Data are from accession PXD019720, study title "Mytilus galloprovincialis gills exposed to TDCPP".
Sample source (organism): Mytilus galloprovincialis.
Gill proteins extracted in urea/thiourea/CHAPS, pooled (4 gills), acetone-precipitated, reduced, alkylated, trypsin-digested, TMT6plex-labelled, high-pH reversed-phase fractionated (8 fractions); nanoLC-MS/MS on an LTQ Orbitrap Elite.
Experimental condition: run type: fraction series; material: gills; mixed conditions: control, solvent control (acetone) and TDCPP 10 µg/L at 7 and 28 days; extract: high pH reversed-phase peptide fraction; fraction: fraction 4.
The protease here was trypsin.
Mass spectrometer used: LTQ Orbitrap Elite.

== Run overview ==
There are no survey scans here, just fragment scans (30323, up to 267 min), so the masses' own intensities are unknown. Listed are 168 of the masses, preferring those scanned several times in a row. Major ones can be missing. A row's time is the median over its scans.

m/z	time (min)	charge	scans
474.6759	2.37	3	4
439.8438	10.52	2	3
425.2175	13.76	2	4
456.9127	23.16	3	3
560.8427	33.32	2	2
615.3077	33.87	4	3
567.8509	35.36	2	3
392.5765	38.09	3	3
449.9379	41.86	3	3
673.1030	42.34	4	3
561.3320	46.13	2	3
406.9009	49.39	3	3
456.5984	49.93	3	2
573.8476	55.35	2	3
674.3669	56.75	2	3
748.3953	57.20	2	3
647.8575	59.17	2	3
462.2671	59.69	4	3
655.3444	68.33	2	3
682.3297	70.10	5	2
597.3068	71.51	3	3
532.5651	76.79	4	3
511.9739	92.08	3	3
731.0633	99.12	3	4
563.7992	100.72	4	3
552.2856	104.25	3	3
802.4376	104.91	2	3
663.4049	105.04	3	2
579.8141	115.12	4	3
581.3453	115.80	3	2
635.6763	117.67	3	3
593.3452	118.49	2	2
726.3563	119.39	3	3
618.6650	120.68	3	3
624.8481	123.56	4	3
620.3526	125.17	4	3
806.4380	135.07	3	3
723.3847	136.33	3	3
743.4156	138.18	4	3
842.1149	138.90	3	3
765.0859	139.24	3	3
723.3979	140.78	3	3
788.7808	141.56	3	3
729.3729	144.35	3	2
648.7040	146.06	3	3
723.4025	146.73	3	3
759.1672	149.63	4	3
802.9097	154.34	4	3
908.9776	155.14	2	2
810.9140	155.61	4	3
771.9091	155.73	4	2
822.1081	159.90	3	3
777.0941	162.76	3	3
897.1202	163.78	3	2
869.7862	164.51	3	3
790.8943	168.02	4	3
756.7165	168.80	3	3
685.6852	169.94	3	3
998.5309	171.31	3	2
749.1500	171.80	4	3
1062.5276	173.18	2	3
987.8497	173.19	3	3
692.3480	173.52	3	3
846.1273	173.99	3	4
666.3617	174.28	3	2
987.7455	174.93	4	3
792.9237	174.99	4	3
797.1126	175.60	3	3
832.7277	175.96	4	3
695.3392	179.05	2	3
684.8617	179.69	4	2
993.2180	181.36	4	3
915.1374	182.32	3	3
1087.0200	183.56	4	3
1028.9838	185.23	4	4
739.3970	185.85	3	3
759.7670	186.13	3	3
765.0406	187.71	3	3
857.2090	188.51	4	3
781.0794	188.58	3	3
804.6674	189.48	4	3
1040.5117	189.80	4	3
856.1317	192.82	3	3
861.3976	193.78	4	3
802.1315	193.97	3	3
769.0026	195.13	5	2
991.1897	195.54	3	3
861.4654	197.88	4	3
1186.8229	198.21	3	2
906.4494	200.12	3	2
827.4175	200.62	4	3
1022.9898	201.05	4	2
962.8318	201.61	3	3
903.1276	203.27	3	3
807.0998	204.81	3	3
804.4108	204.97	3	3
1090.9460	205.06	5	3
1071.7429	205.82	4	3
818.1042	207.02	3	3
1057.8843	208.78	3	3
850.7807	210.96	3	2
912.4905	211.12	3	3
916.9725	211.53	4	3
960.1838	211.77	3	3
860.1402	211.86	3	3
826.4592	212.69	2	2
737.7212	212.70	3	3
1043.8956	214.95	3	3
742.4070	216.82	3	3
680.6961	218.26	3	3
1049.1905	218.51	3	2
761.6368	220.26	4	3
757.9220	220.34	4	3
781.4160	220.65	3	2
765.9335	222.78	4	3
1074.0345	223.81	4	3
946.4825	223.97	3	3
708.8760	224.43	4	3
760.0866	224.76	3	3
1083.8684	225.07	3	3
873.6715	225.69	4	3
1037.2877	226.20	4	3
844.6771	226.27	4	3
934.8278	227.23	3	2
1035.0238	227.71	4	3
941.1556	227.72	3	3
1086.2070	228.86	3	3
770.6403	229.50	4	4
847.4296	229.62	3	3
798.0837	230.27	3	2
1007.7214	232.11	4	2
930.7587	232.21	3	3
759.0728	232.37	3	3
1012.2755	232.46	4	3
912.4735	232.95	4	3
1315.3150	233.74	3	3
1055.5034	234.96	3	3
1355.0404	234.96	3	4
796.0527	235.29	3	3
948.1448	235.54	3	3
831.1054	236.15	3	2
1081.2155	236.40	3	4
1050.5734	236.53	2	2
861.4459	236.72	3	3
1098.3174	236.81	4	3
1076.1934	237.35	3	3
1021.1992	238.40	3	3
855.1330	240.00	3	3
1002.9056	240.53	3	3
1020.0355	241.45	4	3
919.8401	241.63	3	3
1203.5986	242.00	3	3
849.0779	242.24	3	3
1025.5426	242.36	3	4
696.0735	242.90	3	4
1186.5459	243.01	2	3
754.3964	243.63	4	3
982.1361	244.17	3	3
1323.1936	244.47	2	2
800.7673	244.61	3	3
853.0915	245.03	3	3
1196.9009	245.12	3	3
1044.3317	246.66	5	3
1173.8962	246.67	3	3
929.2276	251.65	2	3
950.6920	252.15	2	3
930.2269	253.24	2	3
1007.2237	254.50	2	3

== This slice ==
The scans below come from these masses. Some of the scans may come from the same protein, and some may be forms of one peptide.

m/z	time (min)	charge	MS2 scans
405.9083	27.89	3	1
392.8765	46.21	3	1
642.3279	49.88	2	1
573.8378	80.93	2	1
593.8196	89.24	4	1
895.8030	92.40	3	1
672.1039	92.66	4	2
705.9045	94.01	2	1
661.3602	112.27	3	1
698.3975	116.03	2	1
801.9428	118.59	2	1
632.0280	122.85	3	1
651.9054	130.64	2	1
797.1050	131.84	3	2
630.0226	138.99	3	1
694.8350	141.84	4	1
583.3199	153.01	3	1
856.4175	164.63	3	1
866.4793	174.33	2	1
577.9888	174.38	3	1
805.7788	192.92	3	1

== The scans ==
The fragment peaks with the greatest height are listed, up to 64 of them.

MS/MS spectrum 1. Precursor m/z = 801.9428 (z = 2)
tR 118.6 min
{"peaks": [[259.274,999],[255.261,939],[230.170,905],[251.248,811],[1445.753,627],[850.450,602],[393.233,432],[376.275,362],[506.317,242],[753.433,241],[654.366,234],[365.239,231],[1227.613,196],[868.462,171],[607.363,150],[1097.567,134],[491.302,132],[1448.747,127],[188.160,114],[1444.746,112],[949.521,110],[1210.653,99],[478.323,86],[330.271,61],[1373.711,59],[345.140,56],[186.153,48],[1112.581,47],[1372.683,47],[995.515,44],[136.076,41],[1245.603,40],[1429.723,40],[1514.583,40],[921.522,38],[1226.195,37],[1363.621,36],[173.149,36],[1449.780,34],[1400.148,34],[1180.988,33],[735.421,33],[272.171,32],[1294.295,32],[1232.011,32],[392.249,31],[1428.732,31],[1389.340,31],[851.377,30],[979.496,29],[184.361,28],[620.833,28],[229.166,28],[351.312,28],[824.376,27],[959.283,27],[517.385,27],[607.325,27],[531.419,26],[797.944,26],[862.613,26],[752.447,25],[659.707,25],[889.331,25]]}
Call: (tmt)-YLTQDVYDK(tmt)
Confidence: probable, 90%
Not ruled out: (tmt)-YITQDVYDK(tmt) [outside chance, 5%]
Protein: Creatine kinase (MGAL_10B074657, A0A8B6CKS3)
Peak identities (top candidate): 136.076 [imm(Y)] | 230.170 [cleaved tag] | 345.140 [int(TQD)] | 365.239 [a1] | 376.275 [y1] | 393.233 [b1] | 478.323 [a2] | 491.302 [y2] | 506.317 [b2] | 607.363 [b3] | 654.366 [y3] | 735.421 [b4] | 753.433 [y4] | 850.450 [b5] | 868.462 [y5] | 921.522 [a6] | 949.521 [b6] | 979.496 [y6-NH3] | 1097.567 [y7] | 1112.581 [b7] | 1210.653 [y8] | 1227.613 [b8]

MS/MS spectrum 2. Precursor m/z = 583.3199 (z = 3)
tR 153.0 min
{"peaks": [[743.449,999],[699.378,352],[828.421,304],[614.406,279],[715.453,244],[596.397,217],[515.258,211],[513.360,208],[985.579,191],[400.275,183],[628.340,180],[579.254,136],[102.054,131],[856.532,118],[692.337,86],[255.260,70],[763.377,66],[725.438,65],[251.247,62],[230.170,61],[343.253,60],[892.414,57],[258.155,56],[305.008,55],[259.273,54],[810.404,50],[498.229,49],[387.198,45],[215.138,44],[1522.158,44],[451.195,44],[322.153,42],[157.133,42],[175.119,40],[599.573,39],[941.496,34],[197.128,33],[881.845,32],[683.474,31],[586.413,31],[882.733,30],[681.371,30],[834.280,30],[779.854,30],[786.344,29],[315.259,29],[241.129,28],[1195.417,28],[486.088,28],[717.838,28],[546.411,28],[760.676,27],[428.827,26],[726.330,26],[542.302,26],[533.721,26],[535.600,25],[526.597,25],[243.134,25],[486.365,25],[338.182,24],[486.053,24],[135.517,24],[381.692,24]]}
Call: (tmt)-LGLTEIEAIQEM(ox)R
Confidence: secure, 99%
Protein: Creatine kinase (MGAL_10B074657, A0A8B6CKS3)
Peak identities: 102.054 [imm(E)] | 175.119 [y1] | 197.128 [int(LT-H2O)] | 215.138 [int(LT)] | 230.170 [cleaved tag] | 243.134 [int(EI)] | 258.155 [y2-CH4SO] | 315.259 [a1] | 322.153 [y2] | 343.253 [b1] | 387.198 [y3-CH4SO] | 400.275 [b2] | 451.195 [y3] | 513.360 [b3] | 515.258 [y4-CH4SO] | 579.254 [y4] | 586.413 [a4] | 596.397 [b4-H2O] | 614.406 [b4] | 628.340 [y5-CH4SO] | 692.337 [y5] | 699.378 [y6-CH4SO] | 715.453 [a5] | 725.438 [b5-H2O] | 743.449 [b5] | 763.377 [y6] | 828.421 [y7-CH4SO] | 856.532 [b6] | 892.414 [y7] | 941.496 [y8-CH4SO] | 985.579 [b7]

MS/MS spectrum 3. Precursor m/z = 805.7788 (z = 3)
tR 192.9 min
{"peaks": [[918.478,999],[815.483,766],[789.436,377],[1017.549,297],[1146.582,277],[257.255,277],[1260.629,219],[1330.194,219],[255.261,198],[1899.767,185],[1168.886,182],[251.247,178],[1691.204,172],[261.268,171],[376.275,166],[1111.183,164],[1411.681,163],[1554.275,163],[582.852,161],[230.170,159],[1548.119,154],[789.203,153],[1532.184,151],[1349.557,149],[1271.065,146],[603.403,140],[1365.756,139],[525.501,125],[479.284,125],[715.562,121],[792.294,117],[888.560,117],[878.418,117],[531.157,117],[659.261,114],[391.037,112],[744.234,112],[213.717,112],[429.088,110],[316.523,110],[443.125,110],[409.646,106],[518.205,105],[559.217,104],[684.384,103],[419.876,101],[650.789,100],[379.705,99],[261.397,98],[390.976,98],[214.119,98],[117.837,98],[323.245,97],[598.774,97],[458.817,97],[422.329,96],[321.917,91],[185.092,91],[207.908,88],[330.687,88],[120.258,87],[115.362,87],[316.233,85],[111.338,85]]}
Call: (tmt)-LLSMDEVENVGAIPDNLK(tmt)
Confidence: probable, 90%
Protein: long-chain-fatty-acid--CoA ligase (MGAL_10B058556, A0A8B6EWM2)
Peak identities: 230.170 [cleaved tag] | 376.275 [y1] | 603.403 [y3] | 789.436 [b5] | 815.483 [y5] | 918.478 [b6] | 1017.549 [b7] | 1146.582 [b8] | 1260.629 [b9]

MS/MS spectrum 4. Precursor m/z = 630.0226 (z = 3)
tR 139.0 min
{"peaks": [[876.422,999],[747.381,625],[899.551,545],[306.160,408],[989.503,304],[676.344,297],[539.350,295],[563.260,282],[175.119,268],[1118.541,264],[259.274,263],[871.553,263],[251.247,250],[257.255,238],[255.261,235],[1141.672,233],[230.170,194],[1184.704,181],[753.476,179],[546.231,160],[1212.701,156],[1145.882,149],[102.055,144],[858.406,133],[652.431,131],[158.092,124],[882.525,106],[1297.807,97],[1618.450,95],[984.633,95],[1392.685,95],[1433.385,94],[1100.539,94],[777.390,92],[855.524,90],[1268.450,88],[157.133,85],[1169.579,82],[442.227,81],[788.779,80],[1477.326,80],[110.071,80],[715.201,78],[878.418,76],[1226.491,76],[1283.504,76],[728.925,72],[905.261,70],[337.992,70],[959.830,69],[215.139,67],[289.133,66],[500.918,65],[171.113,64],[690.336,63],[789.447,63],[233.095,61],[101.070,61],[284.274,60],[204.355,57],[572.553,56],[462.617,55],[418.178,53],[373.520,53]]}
Call: (tmt)-RLGLTEIEAIQEMR
Confidence: secure, 99%
Protein: Creatine kinase (MGAL_10B074657, A0A8B6CKS3)
Peak identities: 101.070 [imm(Q)] | 102.055 [imm(E)] | 158.092 [y1-NH3] | 171.113 [int(LG)] | 175.119 [y1] | 215.139 [int(LT)] | 230.170 [cleaved tag] | 289.133 [y2-NH3] | 306.160 [y2] | 418.178 [y3-NH3] | 442.227 [int(EAIQ)] | 539.350 [b3-NH3] | 546.231 [y4-NH3] | 563.260 [y4] | 652.431 [b4-NH3] | 676.344 [y5] | 747.381 [y6] | 753.476 [b5-NH3] | 858.406 [y7-H2O] | 871.553 [a6] | 876.422 [y7] | 882.525 [b6-NH3] | 899.551 [b6] | 989.503 [y8] | 1100.539 [y9-H2O] | 1118.541 [y9] | 1141.672 [b8]

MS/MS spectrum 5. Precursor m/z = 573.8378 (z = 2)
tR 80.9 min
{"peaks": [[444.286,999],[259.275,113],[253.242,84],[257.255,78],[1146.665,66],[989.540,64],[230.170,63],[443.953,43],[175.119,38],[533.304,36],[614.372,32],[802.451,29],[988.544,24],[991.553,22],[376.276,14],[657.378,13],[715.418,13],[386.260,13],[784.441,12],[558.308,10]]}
Call: (tmt)-GVLDTSVAR
Confidence: probable, 90%
Protein: Uncharacterized protein (MGAL_10B002803, A0A8B6FW63)
Peak identities: 175.119 [y1] | 230.170 [cleaved tag] | 386.260 [b2] | 533.304 [y5] | 614.372 [b4] | 715.418 [b5] | 784.441 [b6-H2O] | 802.451 [b6] | 1146.665 [prec]

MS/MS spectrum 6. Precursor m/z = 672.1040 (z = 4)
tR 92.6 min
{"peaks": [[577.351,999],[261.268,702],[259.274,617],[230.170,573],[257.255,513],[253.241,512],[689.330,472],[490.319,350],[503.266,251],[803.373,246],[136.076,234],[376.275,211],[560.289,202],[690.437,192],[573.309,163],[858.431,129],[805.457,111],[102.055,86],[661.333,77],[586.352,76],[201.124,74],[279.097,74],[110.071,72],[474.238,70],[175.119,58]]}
Call: (tmt)-GTDGENTENK(tmt)GGVYDISNK(tmt)
Confidence: secure, 99%
Protein: Creatine kinase (MGAL_10B074657, A0A8B6CKS3)
Peak identities: 102.055 [imm(E)] | 136.076 [imm(Y)] | 201.124 [int(IS)] | 230.170 [cleaved tag] | 279.097 [int(YD)] | 376.275 [y1] | 490.319 [y2] | 503.266 [b3] | 560.289 [b4] | 577.351 [y3] | 586.352 [int(NK(tmt)GG)] | 661.333 [a5] | 689.330 [b5] | 690.437 [y4] | 803.373 [b6] | 805.457 [y5]

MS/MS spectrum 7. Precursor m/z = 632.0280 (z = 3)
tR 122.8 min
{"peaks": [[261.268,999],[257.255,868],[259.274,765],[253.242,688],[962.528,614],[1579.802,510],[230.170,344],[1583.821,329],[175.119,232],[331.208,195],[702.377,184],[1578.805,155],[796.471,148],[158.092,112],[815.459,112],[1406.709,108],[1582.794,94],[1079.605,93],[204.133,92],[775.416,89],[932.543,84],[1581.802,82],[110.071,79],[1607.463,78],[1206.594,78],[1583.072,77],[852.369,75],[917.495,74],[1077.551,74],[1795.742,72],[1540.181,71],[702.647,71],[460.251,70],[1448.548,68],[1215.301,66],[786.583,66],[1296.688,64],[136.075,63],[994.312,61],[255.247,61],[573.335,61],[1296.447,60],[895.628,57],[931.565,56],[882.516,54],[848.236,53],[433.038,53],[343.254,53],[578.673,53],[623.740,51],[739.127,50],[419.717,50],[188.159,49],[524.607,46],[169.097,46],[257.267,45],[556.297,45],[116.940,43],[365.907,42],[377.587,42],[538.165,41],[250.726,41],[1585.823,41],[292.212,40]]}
Call: (tmt)-TK(tmt)EDFIEIEGVR
Confidence: secure, 99%
Protein: long-chain-fatty-acid--CoA ligase (MGAL_10B058556, A0A8B6EWM2)
Peak identities: 158.092 [y1-NH3] | 175.119 [y1] | 230.170 [cleaved tag] | 331.208 [y3] | 460.251 [y4] | 573.335 [y5] | 702.377 [y6] | 815.459 [y7] | 932.543 [b4] | 962.528 [y8] | 1077.551 [y9] | 1079.605 [b5] | 1206.594 [y10]

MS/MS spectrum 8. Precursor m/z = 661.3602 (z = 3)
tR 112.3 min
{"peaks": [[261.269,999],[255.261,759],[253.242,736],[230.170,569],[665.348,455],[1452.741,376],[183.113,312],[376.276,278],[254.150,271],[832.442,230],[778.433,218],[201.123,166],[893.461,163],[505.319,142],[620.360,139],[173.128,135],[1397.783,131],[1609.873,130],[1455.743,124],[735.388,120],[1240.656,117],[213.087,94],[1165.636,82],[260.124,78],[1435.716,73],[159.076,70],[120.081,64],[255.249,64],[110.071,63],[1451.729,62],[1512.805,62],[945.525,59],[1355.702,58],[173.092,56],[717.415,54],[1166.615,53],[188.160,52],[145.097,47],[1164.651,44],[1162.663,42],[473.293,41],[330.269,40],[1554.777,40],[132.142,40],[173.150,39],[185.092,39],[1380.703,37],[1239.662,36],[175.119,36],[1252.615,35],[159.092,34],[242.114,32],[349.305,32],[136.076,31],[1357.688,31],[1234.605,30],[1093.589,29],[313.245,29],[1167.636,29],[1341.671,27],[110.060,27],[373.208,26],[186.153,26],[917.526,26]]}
Call: LSATPDFK(tmt)DIC(cam)EK(tmt)
Confidence: secure, 99%
Protein: Creatine kinase (MGAL_10B074657, A0A8B6CKS3)
Peak identities: 120.081 [imm(F)] | 173.128 [a2] | 183.113 [b2-H2O] | 201.123 [b2] | 230.170 [cleaved tag] | 242.114 [int(SAT-H2O)] | 254.150 [b3-H2O] | 260.124 [int(SAT)] | 373.208 [b4] | 376.276 [y1] | 505.319 [y2] | 620.360 [int(DFK(tmt))] | 665.348 [y3] | 717.415 [int(PDFK(tmt))] | 735.388 [int(DFK(tmt)D)] | 778.433 [y4] | 832.442 [int(PDFK(tmt)D)] | 893.461 [y5] | 945.525 [int(PDFK(tmt)DI)] | 1397.783 [y7] | 1512.805 [y8] | 1609.873 [y9]

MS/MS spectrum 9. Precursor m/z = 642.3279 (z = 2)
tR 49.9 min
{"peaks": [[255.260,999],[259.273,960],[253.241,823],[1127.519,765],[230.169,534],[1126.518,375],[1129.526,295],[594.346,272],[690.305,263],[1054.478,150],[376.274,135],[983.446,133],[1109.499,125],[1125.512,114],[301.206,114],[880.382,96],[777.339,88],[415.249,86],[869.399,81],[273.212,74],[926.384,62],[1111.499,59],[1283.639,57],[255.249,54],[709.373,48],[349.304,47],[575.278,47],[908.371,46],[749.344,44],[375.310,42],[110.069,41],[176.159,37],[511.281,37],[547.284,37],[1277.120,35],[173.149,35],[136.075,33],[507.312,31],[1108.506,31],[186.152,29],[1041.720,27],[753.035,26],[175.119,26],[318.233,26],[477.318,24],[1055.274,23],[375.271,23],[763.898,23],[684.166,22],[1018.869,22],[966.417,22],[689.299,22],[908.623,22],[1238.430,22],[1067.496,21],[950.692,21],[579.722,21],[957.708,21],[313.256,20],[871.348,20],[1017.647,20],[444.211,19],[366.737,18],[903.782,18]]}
Call: (tmt)-ANC(cam)DSMK(tmt)
Confidence: secure, 99%
Protein: Uncharacterized protein (MGAL_10B041002, A0A8B6F2W4)
Peak identities: 230.169 [cleaved tag] | 273.212 [a1] | 301.206 [b1] | 376.274 [y1] | 415.249 [b2] | 507.312 [y2] | 547.284 [a3] | 575.278 [b3] | 594.346 [y3] | 690.305 [b4] | 709.373 [y4] | 749.344 [a5] | 777.339 [b5] | 869.399 [y5] | 880.382 [a6] | 908.371 [b6] | 966.417 [y6-NH3] | 983.446 [y6] | 1283.639 [prec]

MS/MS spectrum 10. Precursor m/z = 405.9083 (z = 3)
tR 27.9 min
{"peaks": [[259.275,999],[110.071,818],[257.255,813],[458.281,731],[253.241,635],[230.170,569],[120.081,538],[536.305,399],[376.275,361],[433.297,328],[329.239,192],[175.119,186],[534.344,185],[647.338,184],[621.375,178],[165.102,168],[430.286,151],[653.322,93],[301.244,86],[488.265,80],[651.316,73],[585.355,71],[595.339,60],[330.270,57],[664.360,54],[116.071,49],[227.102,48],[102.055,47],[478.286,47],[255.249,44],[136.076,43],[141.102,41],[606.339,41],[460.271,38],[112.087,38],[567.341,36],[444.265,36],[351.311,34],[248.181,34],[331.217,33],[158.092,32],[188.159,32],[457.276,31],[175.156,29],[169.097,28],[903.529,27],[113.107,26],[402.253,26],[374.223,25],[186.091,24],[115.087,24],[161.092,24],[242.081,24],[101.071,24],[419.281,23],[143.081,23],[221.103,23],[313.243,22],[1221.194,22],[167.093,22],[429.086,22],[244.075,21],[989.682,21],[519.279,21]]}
Call: (tmt)-VEHSTGK(tmt)
Confidence: probable, 90%
Protein: Splicing factor, arginine/serine-rich 7 (MGAL_10B074313, A0A8B6DCD8)
Peak identities: 102.055 [imm(E)] | 110.071 [imm(H)] | 230.170 [cleaved tag] | 301.244 [a1] | 329.239 [b1] | 376.275 [y1] | 430.286 [a2] | 433.297 [y2] | 458.281 [b2] | 534.344 [y3] | 567.341 [a3] | 595.339 [b3] | 621.375 [y4] | 664.360 [b4-H2O]

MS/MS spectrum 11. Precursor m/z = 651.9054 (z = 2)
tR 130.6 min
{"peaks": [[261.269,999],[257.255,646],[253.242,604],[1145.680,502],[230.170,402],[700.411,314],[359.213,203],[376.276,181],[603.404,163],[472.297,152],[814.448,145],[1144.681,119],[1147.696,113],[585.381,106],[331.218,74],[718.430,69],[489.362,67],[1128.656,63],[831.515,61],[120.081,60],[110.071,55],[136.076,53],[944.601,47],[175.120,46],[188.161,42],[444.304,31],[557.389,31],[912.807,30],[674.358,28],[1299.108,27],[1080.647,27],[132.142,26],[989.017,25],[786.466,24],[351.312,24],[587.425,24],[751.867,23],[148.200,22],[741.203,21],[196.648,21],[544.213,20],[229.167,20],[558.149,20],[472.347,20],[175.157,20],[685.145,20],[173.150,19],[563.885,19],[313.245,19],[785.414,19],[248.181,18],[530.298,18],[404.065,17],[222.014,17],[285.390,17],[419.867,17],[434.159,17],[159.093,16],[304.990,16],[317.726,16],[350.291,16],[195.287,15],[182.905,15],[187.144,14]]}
Call: (tmt)-ELLDNLK(tmt)
Confidence: secure, 98%
Protein: Structural maintenance of chromosomes protein (MGAL_10B028162, A0A8B6FDQ4)
Peak identities: 230.170 [cleaved tag] | 331.218 [a1] | 359.213 [b1] | 376.276 [y1] | 444.304 [a2] | 472.297 [b2] | 489.362 [y2] | 557.389 [a3] | 585.381 [b3] | 603.404 [y3] | 700.411 [b4] | 718.430 [y4] | 814.448 [b5] | 831.515 [y5] | 944.601 [y6]

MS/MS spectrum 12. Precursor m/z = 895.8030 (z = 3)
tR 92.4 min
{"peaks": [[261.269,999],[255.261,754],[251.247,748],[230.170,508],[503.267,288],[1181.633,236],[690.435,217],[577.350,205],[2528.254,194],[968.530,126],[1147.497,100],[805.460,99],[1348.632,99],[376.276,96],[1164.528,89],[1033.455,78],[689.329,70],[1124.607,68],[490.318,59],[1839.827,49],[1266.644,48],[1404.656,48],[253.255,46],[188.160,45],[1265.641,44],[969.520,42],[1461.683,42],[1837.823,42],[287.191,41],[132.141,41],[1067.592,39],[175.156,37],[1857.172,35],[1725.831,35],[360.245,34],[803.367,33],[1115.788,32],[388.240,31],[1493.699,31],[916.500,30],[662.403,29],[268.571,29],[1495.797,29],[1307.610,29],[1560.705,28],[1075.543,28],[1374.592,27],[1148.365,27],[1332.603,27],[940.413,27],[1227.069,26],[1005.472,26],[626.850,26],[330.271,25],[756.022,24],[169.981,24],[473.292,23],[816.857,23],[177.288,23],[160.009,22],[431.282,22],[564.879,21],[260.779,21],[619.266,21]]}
Same neutral mass as scan 6, in a different charge state and at about the same time. Recurring here: scan 6's b3, b5, b6, y1, y2, y3, y4 and y5.
Call: (tmt)-GTDGENTENK(tmt)GGVYDISNK(tmt)
Confidence: secure, 99%
Protein: Creatine kinase (MGAL_10B074657, A0A8B6CKS3)
Peak identities: 230.170 [cleaved tag] | 287.191 [b1] | 360.245 [a2] | 376.276 [y1] | 388.240 [b2] | 473.292 [y2-NH3] | 490.318 [y2] | 503.267 [b3] | 577.350 [y3] | 689.329 [b5] | 690.435 [y4] | 803.367 [b6] | 805.460 [y5] | 968.530 [y6] | 1005.472 [a8] | 1033.455 [b8] | 1067.592 [y7] | 1124.607 [y8] | 1147.497 [b9] | 1181.633 [y9]

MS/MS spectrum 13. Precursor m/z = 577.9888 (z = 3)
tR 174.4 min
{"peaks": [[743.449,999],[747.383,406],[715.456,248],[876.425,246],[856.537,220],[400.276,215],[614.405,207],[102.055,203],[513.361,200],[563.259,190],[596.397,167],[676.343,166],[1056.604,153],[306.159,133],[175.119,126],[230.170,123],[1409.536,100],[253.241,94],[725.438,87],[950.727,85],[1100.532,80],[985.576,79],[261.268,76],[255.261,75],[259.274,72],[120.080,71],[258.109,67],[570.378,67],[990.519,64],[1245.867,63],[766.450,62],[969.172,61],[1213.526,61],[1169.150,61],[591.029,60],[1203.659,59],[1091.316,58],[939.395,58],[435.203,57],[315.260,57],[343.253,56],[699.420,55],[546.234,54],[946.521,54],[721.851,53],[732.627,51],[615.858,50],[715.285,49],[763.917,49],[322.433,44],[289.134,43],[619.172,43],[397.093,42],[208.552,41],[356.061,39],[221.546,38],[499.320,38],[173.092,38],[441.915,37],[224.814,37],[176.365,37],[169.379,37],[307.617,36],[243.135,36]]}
Compared with scan 2, this peptide measures about 15.99 Da lighter. Shared peaks include scan 2's b1, b2, b3, b4, b5, b6, b7 and y1. Shifted by that mass: scan 2's y2 to 306.159, y3 to 435.203, y4 to 563.259, y5 to 676.343, y6 to 747.383.
Call: (tmt)-LGLTEIEAIQEMR
Confidence: secure, 99%
Protein: Creatine kinase (MGAL_10B074657, A0A8B6CKS3)
Peak identities: 102.055 [imm(E)] | 175.119 [y1] | 230.170 [cleaved tag] | 243.135 [int(EI)] | 258.109 [int(QE)] | 289.134 [y2-NH3] | 306.159 [y2] | 315.260 [a1] | 343.253 [b1] | 400.276 [b2] | 435.203 [y3] | 513.361 [b3] | 546.234 [y4-NH3] | 563.259 [y4] | 596.397 [b4-H2O] | 614.405 [b4] | 676.343 [y5] | 715.456 [a5] | 725.438 [b5-H2O] | 743.449 [b5] | 747.383 [y6] | 856.537 [b6] | 876.425 [y7] | 985.576 [b7] | 1056.604 [b8] | 1100.532 [y9-H2O]

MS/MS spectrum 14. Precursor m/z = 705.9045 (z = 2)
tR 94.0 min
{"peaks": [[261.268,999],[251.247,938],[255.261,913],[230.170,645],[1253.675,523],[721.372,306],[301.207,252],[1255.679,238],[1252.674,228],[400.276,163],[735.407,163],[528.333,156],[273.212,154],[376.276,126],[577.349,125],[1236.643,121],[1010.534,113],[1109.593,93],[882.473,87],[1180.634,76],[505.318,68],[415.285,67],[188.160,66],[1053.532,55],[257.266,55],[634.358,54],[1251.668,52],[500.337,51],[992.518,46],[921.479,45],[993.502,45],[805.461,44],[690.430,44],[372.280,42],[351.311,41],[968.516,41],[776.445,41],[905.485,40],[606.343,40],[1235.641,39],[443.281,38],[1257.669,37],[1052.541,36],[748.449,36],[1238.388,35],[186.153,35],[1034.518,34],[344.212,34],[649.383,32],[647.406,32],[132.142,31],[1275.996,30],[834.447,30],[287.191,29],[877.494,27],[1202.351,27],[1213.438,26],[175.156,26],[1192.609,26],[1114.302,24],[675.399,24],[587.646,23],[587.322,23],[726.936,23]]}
Against scan 6, this peptide measures about 1274.59 Da lighter. The peaks in common include that scan's y1, y3, y4 and y5.
Call: (tmt)-GGVYDISNK(tmt)
Confidence: probable, 90%
Protein: Creatine kinase (MGAL_10B074657, A0A8B6CKS3)
Peak identities: 230.170 [cleaved tag] | 287.191 [b1] | 344.212 [b2] | 376.276 [y1] | 415.285 [a3] | 443.281 [b3] | 577.349 [y3] | 606.343 [b4] | 690.430 [y4] | 721.372 [b5] | 805.461 [y5] | 834.447 [b6] | 921.479 [b7] | 968.516 [y6]

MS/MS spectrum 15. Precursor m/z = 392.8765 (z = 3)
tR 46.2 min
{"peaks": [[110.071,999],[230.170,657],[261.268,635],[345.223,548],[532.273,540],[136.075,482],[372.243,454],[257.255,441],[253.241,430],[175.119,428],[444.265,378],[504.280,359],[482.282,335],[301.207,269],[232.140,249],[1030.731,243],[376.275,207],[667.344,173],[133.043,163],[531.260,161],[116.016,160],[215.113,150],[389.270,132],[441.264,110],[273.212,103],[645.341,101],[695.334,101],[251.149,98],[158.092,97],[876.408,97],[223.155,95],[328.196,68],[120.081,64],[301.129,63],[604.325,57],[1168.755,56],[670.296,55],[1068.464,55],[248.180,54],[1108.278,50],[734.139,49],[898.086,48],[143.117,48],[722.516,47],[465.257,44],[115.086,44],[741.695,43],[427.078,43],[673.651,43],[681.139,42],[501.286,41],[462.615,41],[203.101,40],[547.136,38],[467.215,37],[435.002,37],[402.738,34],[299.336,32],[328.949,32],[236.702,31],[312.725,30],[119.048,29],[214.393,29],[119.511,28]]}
Call: (tmt)-AAC(cam)YHLGR
Confidence: secure, 99%
Protein: Intraflagellar transport protein 140 (MGAL_10B061894, A0A8B6CC91)
Peak identities: 110.071 [imm(H)] | 133.043 [imm(C(cam))] | 136.075 [imm(Y)] | 158.092 [y1-NH3] | 175.119 [y1] | 215.113 [y2-NH3] | 223.155 [int(HL-CO)] | 230.170 [cleaved tag] | 232.140 [y2] | 251.149 [int(HL)] | 273.212 [a1] | 301.129 [int(YH)] | 301.207 [b1] | 328.196 [y3-NH3] | 345.223 [y3] | 372.243 [b2] | 465.257 [y4-NH3] | 482.282 [y4] | 504.280 [a3] | 532.273 [b3] | 645.341 [y5] | 667.344 [a4] | 695.334 [b4] | 876.408 [y7]

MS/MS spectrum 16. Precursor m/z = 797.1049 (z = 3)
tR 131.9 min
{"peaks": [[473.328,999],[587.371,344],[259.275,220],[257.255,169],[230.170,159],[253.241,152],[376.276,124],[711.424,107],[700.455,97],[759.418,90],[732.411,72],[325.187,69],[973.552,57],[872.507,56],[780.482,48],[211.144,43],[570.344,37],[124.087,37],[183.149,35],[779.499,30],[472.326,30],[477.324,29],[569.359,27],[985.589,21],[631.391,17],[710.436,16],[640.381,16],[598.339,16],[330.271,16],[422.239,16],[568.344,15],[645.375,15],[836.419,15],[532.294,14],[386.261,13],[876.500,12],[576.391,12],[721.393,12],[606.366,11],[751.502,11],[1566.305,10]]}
Call: (tmt)-QSSLNLLESSQPGDQVTK(tmt)
Confidence: probable, 90%
Protein: Protocadherin Fat 4 (MGAL_10B034326, A0A8B6E396)
Peak identities: 230.170 [cleaved tag] | 376.276 [y1] | 477.324 [y2] | 532.294 [b3] | 576.391 [y3] | 645.375 [b4] | 759.418 [b5] | 872.507 [b6] | 876.500 [y6] | 973.552 [y7] | 985.589 [b7]

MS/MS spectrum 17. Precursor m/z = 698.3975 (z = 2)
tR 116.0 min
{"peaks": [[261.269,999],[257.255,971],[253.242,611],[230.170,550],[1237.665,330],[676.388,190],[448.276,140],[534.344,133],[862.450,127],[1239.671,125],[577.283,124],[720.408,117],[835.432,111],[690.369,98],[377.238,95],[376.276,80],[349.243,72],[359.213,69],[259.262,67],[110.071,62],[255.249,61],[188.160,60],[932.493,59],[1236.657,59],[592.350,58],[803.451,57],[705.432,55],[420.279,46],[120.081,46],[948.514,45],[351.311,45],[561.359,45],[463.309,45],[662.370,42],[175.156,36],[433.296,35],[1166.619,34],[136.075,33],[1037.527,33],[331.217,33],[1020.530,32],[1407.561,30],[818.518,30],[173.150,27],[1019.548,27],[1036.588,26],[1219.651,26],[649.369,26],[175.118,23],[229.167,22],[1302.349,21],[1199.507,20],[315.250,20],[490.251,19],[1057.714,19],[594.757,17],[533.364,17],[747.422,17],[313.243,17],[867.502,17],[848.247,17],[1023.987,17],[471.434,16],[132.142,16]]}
Call: (tmt)-FAIDADTGK(tmt)
Confidence: secure, 99%
Protein: Protocadherin Fat 4 (MGAL_10B034326, A0A8B6E396)
Peak identities: 120.081 [imm(F)] | 230.170 [cleaved tag] | 349.243 [a1] | 376.276 [y1] | 377.238 [b1] | 420.279 [a2] | 433.296 [y2] | 448.276 [b2] | 533.364 [a3] | 534.344 [y3] | 561.359 [b3] | 649.369 [y4] | 676.388 [b4] | 720.408 [y5] | 747.422 [b5] | 835.432 [y6] | 862.450 [b6] | 948.514 [y7] | 1019.548 [y8]

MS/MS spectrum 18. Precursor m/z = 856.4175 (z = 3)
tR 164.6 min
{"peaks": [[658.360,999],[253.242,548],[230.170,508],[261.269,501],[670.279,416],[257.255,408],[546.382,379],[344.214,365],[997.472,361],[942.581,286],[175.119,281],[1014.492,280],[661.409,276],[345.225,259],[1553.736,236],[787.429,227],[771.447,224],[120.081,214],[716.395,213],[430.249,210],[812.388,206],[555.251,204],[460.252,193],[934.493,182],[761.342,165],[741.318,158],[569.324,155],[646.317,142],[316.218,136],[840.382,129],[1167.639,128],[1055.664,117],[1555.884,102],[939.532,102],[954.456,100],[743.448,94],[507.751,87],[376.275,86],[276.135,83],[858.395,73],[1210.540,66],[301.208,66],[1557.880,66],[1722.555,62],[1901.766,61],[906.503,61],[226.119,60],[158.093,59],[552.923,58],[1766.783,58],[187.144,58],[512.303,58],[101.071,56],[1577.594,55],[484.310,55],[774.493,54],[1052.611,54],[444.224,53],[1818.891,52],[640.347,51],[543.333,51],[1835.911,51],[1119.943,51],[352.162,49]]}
Call: (tmt)-NPAGFAFVEFEDPRDADDAVR
Confidence: secure, 99%
Protein: Splicing factor, arginine/serine-rich 7 (MGAL_10B074313, A0A8B6DCD8)
Peak identities: 120.081 [imm(F)] | 158.093 [y1-NH3] | 175.119 [y1] | 226.119 [int(PAG)] | 230.170 [cleaved tag] | 276.135 [int(AGF)] | 316.218 [a1] | 344.214 [b1] | 345.225 [y3] | 444.224 [int(PAGFA)] | 460.252 [y4] | 484.310 [a3] | 507.751 [y9^2] | 512.303 [b3] | 555.251 [int(PRDAD)] | 569.324 [b4] | 646.317 [y6] | 670.279 [int(PRDADD)] | 716.395 [b5] | 761.342 [y7] | 787.429 [b6] | 906.503 [a7] | 934.493 [b7] | 997.472 [y9-NH3] | 1014.492 [y9] | 1553.736 [b12]

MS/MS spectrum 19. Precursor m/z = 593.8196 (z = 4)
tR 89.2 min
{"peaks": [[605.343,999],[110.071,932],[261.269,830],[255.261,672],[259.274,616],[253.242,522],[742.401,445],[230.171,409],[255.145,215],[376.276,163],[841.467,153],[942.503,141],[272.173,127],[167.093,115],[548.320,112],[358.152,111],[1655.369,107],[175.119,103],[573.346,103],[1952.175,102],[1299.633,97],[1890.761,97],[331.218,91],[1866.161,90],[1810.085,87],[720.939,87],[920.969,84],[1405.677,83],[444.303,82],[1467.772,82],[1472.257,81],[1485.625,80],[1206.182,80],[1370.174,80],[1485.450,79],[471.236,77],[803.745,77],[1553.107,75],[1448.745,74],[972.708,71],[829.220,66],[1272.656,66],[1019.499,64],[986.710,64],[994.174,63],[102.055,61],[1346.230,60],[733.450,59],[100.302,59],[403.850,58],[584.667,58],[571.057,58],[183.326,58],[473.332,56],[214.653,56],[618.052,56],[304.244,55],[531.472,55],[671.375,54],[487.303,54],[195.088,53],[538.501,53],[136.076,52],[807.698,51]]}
Call: (tmt)-TIETERPYNTPVHGYIPR
Confidence: secure, 99%
Protein: Uncharacterized protein (MGAL_10B008643, A0A8B6CSX2)
Peak identities: 102.055 [imm(E)] | 110.071 [imm(H)] | 136.076 [imm(Y)] | 175.119 [y1] | 230.171 [cleaved tag] | 255.145 [y2-NH3] | 272.173 [y2] | 331.218 [b1] | 358.152 [int(HGY)] | 444.303 [b2] | 471.236 [int(HGYI)] | 548.320 [y4] | 573.346 [b3] | 605.343 [y5] | 742.401 [y6] | 841.467 [y7] | 942.503 [b6-NH3]

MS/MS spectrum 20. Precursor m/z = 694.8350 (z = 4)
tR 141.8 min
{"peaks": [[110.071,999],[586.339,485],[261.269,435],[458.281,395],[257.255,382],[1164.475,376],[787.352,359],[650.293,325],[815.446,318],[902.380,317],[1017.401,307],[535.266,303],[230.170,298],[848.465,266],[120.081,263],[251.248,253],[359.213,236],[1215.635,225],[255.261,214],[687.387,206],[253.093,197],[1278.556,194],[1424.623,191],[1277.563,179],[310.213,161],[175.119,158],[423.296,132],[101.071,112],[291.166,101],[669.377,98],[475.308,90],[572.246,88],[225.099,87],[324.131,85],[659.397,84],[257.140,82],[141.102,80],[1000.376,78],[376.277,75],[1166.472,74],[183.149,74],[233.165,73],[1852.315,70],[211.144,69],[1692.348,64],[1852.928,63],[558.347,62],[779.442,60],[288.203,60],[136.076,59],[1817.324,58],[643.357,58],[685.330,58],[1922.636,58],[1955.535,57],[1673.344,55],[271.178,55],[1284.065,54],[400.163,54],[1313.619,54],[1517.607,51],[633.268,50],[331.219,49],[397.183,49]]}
Call: (tmt)-EVQTQLTADHFLFN(deam)DHDSC(cam)LR
Confidence: secure, 99%
Protein: Creatine kinase (MGAL_10B074657, A0A8B6CKS3)
Peak identities: 101.071 [imm(Q)] | 110.071 [imm(H)] | 120.081 [imm(F)] | 175.119 [y1] | 225.099 [int(DH-CO)] | 230.170 [cleaved tag] | 253.093 [int(DH)] | 271.178 [y2-NH3] | 288.203 [y2] | 324.131 [int(ADH)] | 331.219 [a1] | 359.213 [b1] | 400.163 [int(DHF)] | 458.281 [b2] | 535.266 [y4] | 558.347 [a3] | 586.339 [b3] | 633.268 [y5-NH3] | 650.293 [y5] | 659.397 [a4] | 669.377 [b4-H2O] | 687.387 [b4] | 787.352 [y6] | 815.446 [b5] | 902.380 [y7] | 1000.376 [y8-NH3] | 1017.401 [y8] | 1164.475 [y9] | 1215.635 [b9] | 1277.563 [y10] | 1278.556 [y10 iso1] | 1424.623 [y11]

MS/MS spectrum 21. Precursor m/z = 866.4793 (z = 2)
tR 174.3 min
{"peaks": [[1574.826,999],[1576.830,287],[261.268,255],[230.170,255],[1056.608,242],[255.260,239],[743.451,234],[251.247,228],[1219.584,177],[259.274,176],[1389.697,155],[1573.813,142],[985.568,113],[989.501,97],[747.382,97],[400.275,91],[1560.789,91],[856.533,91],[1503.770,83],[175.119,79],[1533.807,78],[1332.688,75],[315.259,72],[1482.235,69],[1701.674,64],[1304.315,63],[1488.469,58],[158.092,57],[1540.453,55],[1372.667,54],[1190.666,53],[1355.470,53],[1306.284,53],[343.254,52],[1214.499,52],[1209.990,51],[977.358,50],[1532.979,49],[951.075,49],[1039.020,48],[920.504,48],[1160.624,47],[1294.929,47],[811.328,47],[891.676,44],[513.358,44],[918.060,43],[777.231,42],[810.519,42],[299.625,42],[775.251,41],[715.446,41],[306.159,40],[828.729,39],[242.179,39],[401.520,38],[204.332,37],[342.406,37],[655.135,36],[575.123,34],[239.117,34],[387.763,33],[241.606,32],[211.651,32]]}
The same neutral mass as scan 13, at another charge and at about the same time. Shared peaks include that scan's b3, b5, b6, b7, b8, y1, y2 and y6.
Call: (tmt)-LGLTEIEAIQEMR
Confidence: secure, 99%
Protein: Creatine kinase (MGAL_10B074657, A0A8B6CKS3)
Peak identities: 158.092 [y1-NH3] | 175.119 [y1] | 230.170 [cleaved tag] | 306.159 [y2] | 315.259 [a1] | 343.254 [b1] | 400.275 [b2] | 513.358 [b3] | 743.451 [b5] | 747.382 [y6] | 856.533 [b6] | 985.568 [b7] | 989.501 [y8] | 1056.608 [b8] | 1219.584 [y10] | 1332.688 [y11] | 1372.667 [y12-NH3] | 1389.697 [y12]

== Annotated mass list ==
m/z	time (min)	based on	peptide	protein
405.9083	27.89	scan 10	(tmt)-VEHSTGK(tmt)	Splicing factor, arginine/serine-rich 7 (A0A8B6DCD8)
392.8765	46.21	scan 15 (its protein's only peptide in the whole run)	(tmt)-AAC(cam)YHLGR	Intraflagellar transport protein 140 (A0A8B6CC91) (rests on one peptide)
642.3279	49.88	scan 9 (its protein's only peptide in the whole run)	(tmt)-ANC(cam)DSMK(tmt)	Uncharacterized protein (A0A8B6F2W4) (rests on one peptide)
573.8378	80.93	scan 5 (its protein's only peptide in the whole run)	(tmt)-GVLDTSVAR	Uncharacterized protein (A0A8B6FW63) (rests on one peptide)
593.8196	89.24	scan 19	(tmt)-TIETERPYNTPVHGYIPR	Uncharacterized protein (A0A8B6CSX2)
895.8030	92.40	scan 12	(tmt)-GTDGENTENK(tmt)GGVYDISNK(tmt)	Creatine kinase (A0A8B6CKS3)
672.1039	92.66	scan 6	(tmt)-GTDGENTENK(tmt)GGVYDISNK(tmt)	Creatine kinase (A0A8B6CKS3)
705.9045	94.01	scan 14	(tmt)-GGVYDISNK(tmt)	Creatine kinase (A0A8B6CKS3)
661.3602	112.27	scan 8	LSATPDFK(tmt)DIC(cam)EK(tmt)	Creatine kinase (A0A8B6CKS3)
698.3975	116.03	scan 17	(tmt)-FAIDADTGK(tmt)	Protocadherin Fat 4 (A0A8B6E396)
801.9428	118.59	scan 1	(tmt)-YLTQDVYDK(tmt)	Creatine kinase (A0A8B6CKS3)
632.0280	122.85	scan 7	(tmt)-TK(tmt)EDFIEIEGVR	long-chain-fatty-acid--CoA ligase (A0A8B6EWM2)
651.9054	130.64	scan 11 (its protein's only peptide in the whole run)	(tmt)-ELLDNLK(tmt)	Structural maintenance of chromosomes protein (A0A8B6FDQ4) (rests on one peptide)
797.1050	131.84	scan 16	(tmt)-QSSLNLLESSQPGDQVTK(tmt)	Protocadherin Fat 4 (A0A8B6E396)
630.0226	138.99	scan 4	(tmt)-RLGLTEIEAIQEMR	Creatine kinase (A0A8B6CKS3)
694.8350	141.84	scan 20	(tmt)-EVQTQLTADHFLFN(deam)DHDSC(cam)LR	Creatine kinase (A0A8B6CKS3)
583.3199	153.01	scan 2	(tmt)-LGLTEIEAIQEM(ox)R	Creatine kinase (A0A8B6CKS3)
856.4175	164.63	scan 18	(tmt)-NPAGFAFVEFEDPRDADDAVR	Splicing factor, arginine/serine-rich 7 (A0A8B6DCD8)
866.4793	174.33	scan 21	(tmt)-LGLTEIEAIQEMR	Creatine kinase (A0A8B6CKS3)
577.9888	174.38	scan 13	(tmt)-LGLTEIEAIQEMR	Creatine kinase (A0A8B6CKS3)
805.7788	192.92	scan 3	(tmt)-LLSMDEVENVGAIPDNLK(tmt)	long-chain-fatty-acid--CoA ligase (A0A8B6EWM2)

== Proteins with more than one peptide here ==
- Scans 1, 2, 4, 6, 8, 12, 13, 14, 20 and 21: 7 peptides of Creatine kinase (MGAL_10B074657, A0A8B6CKS3). These scans cover residues 23-31, 169-189, 516-528, 535-553 and 555-568 of its 593 residues.
- Scans 3 and 7: 2 peptides of long-chain-fatty-acid--CoA ligase (MGAL_10B058556, A0A8B6EWM2). These scans cover residues 241-258 and 496-507 of its 668 residues.
- Scans 10 and 18: 2 peptides of Splicing factor, arginine/serine-rich 7 (MGAL_10B074313, A0A8B6DCD8). These scans cover residues 58-78 and 92-98 of its 257 residues.
- Scans 16 and 17: 2 peptides of Protocadherin Fat 4 (MGAL_10B034326, A0A8B6E396). These scans cover residues 98-115 and 1361-1369 of its 1910 residues.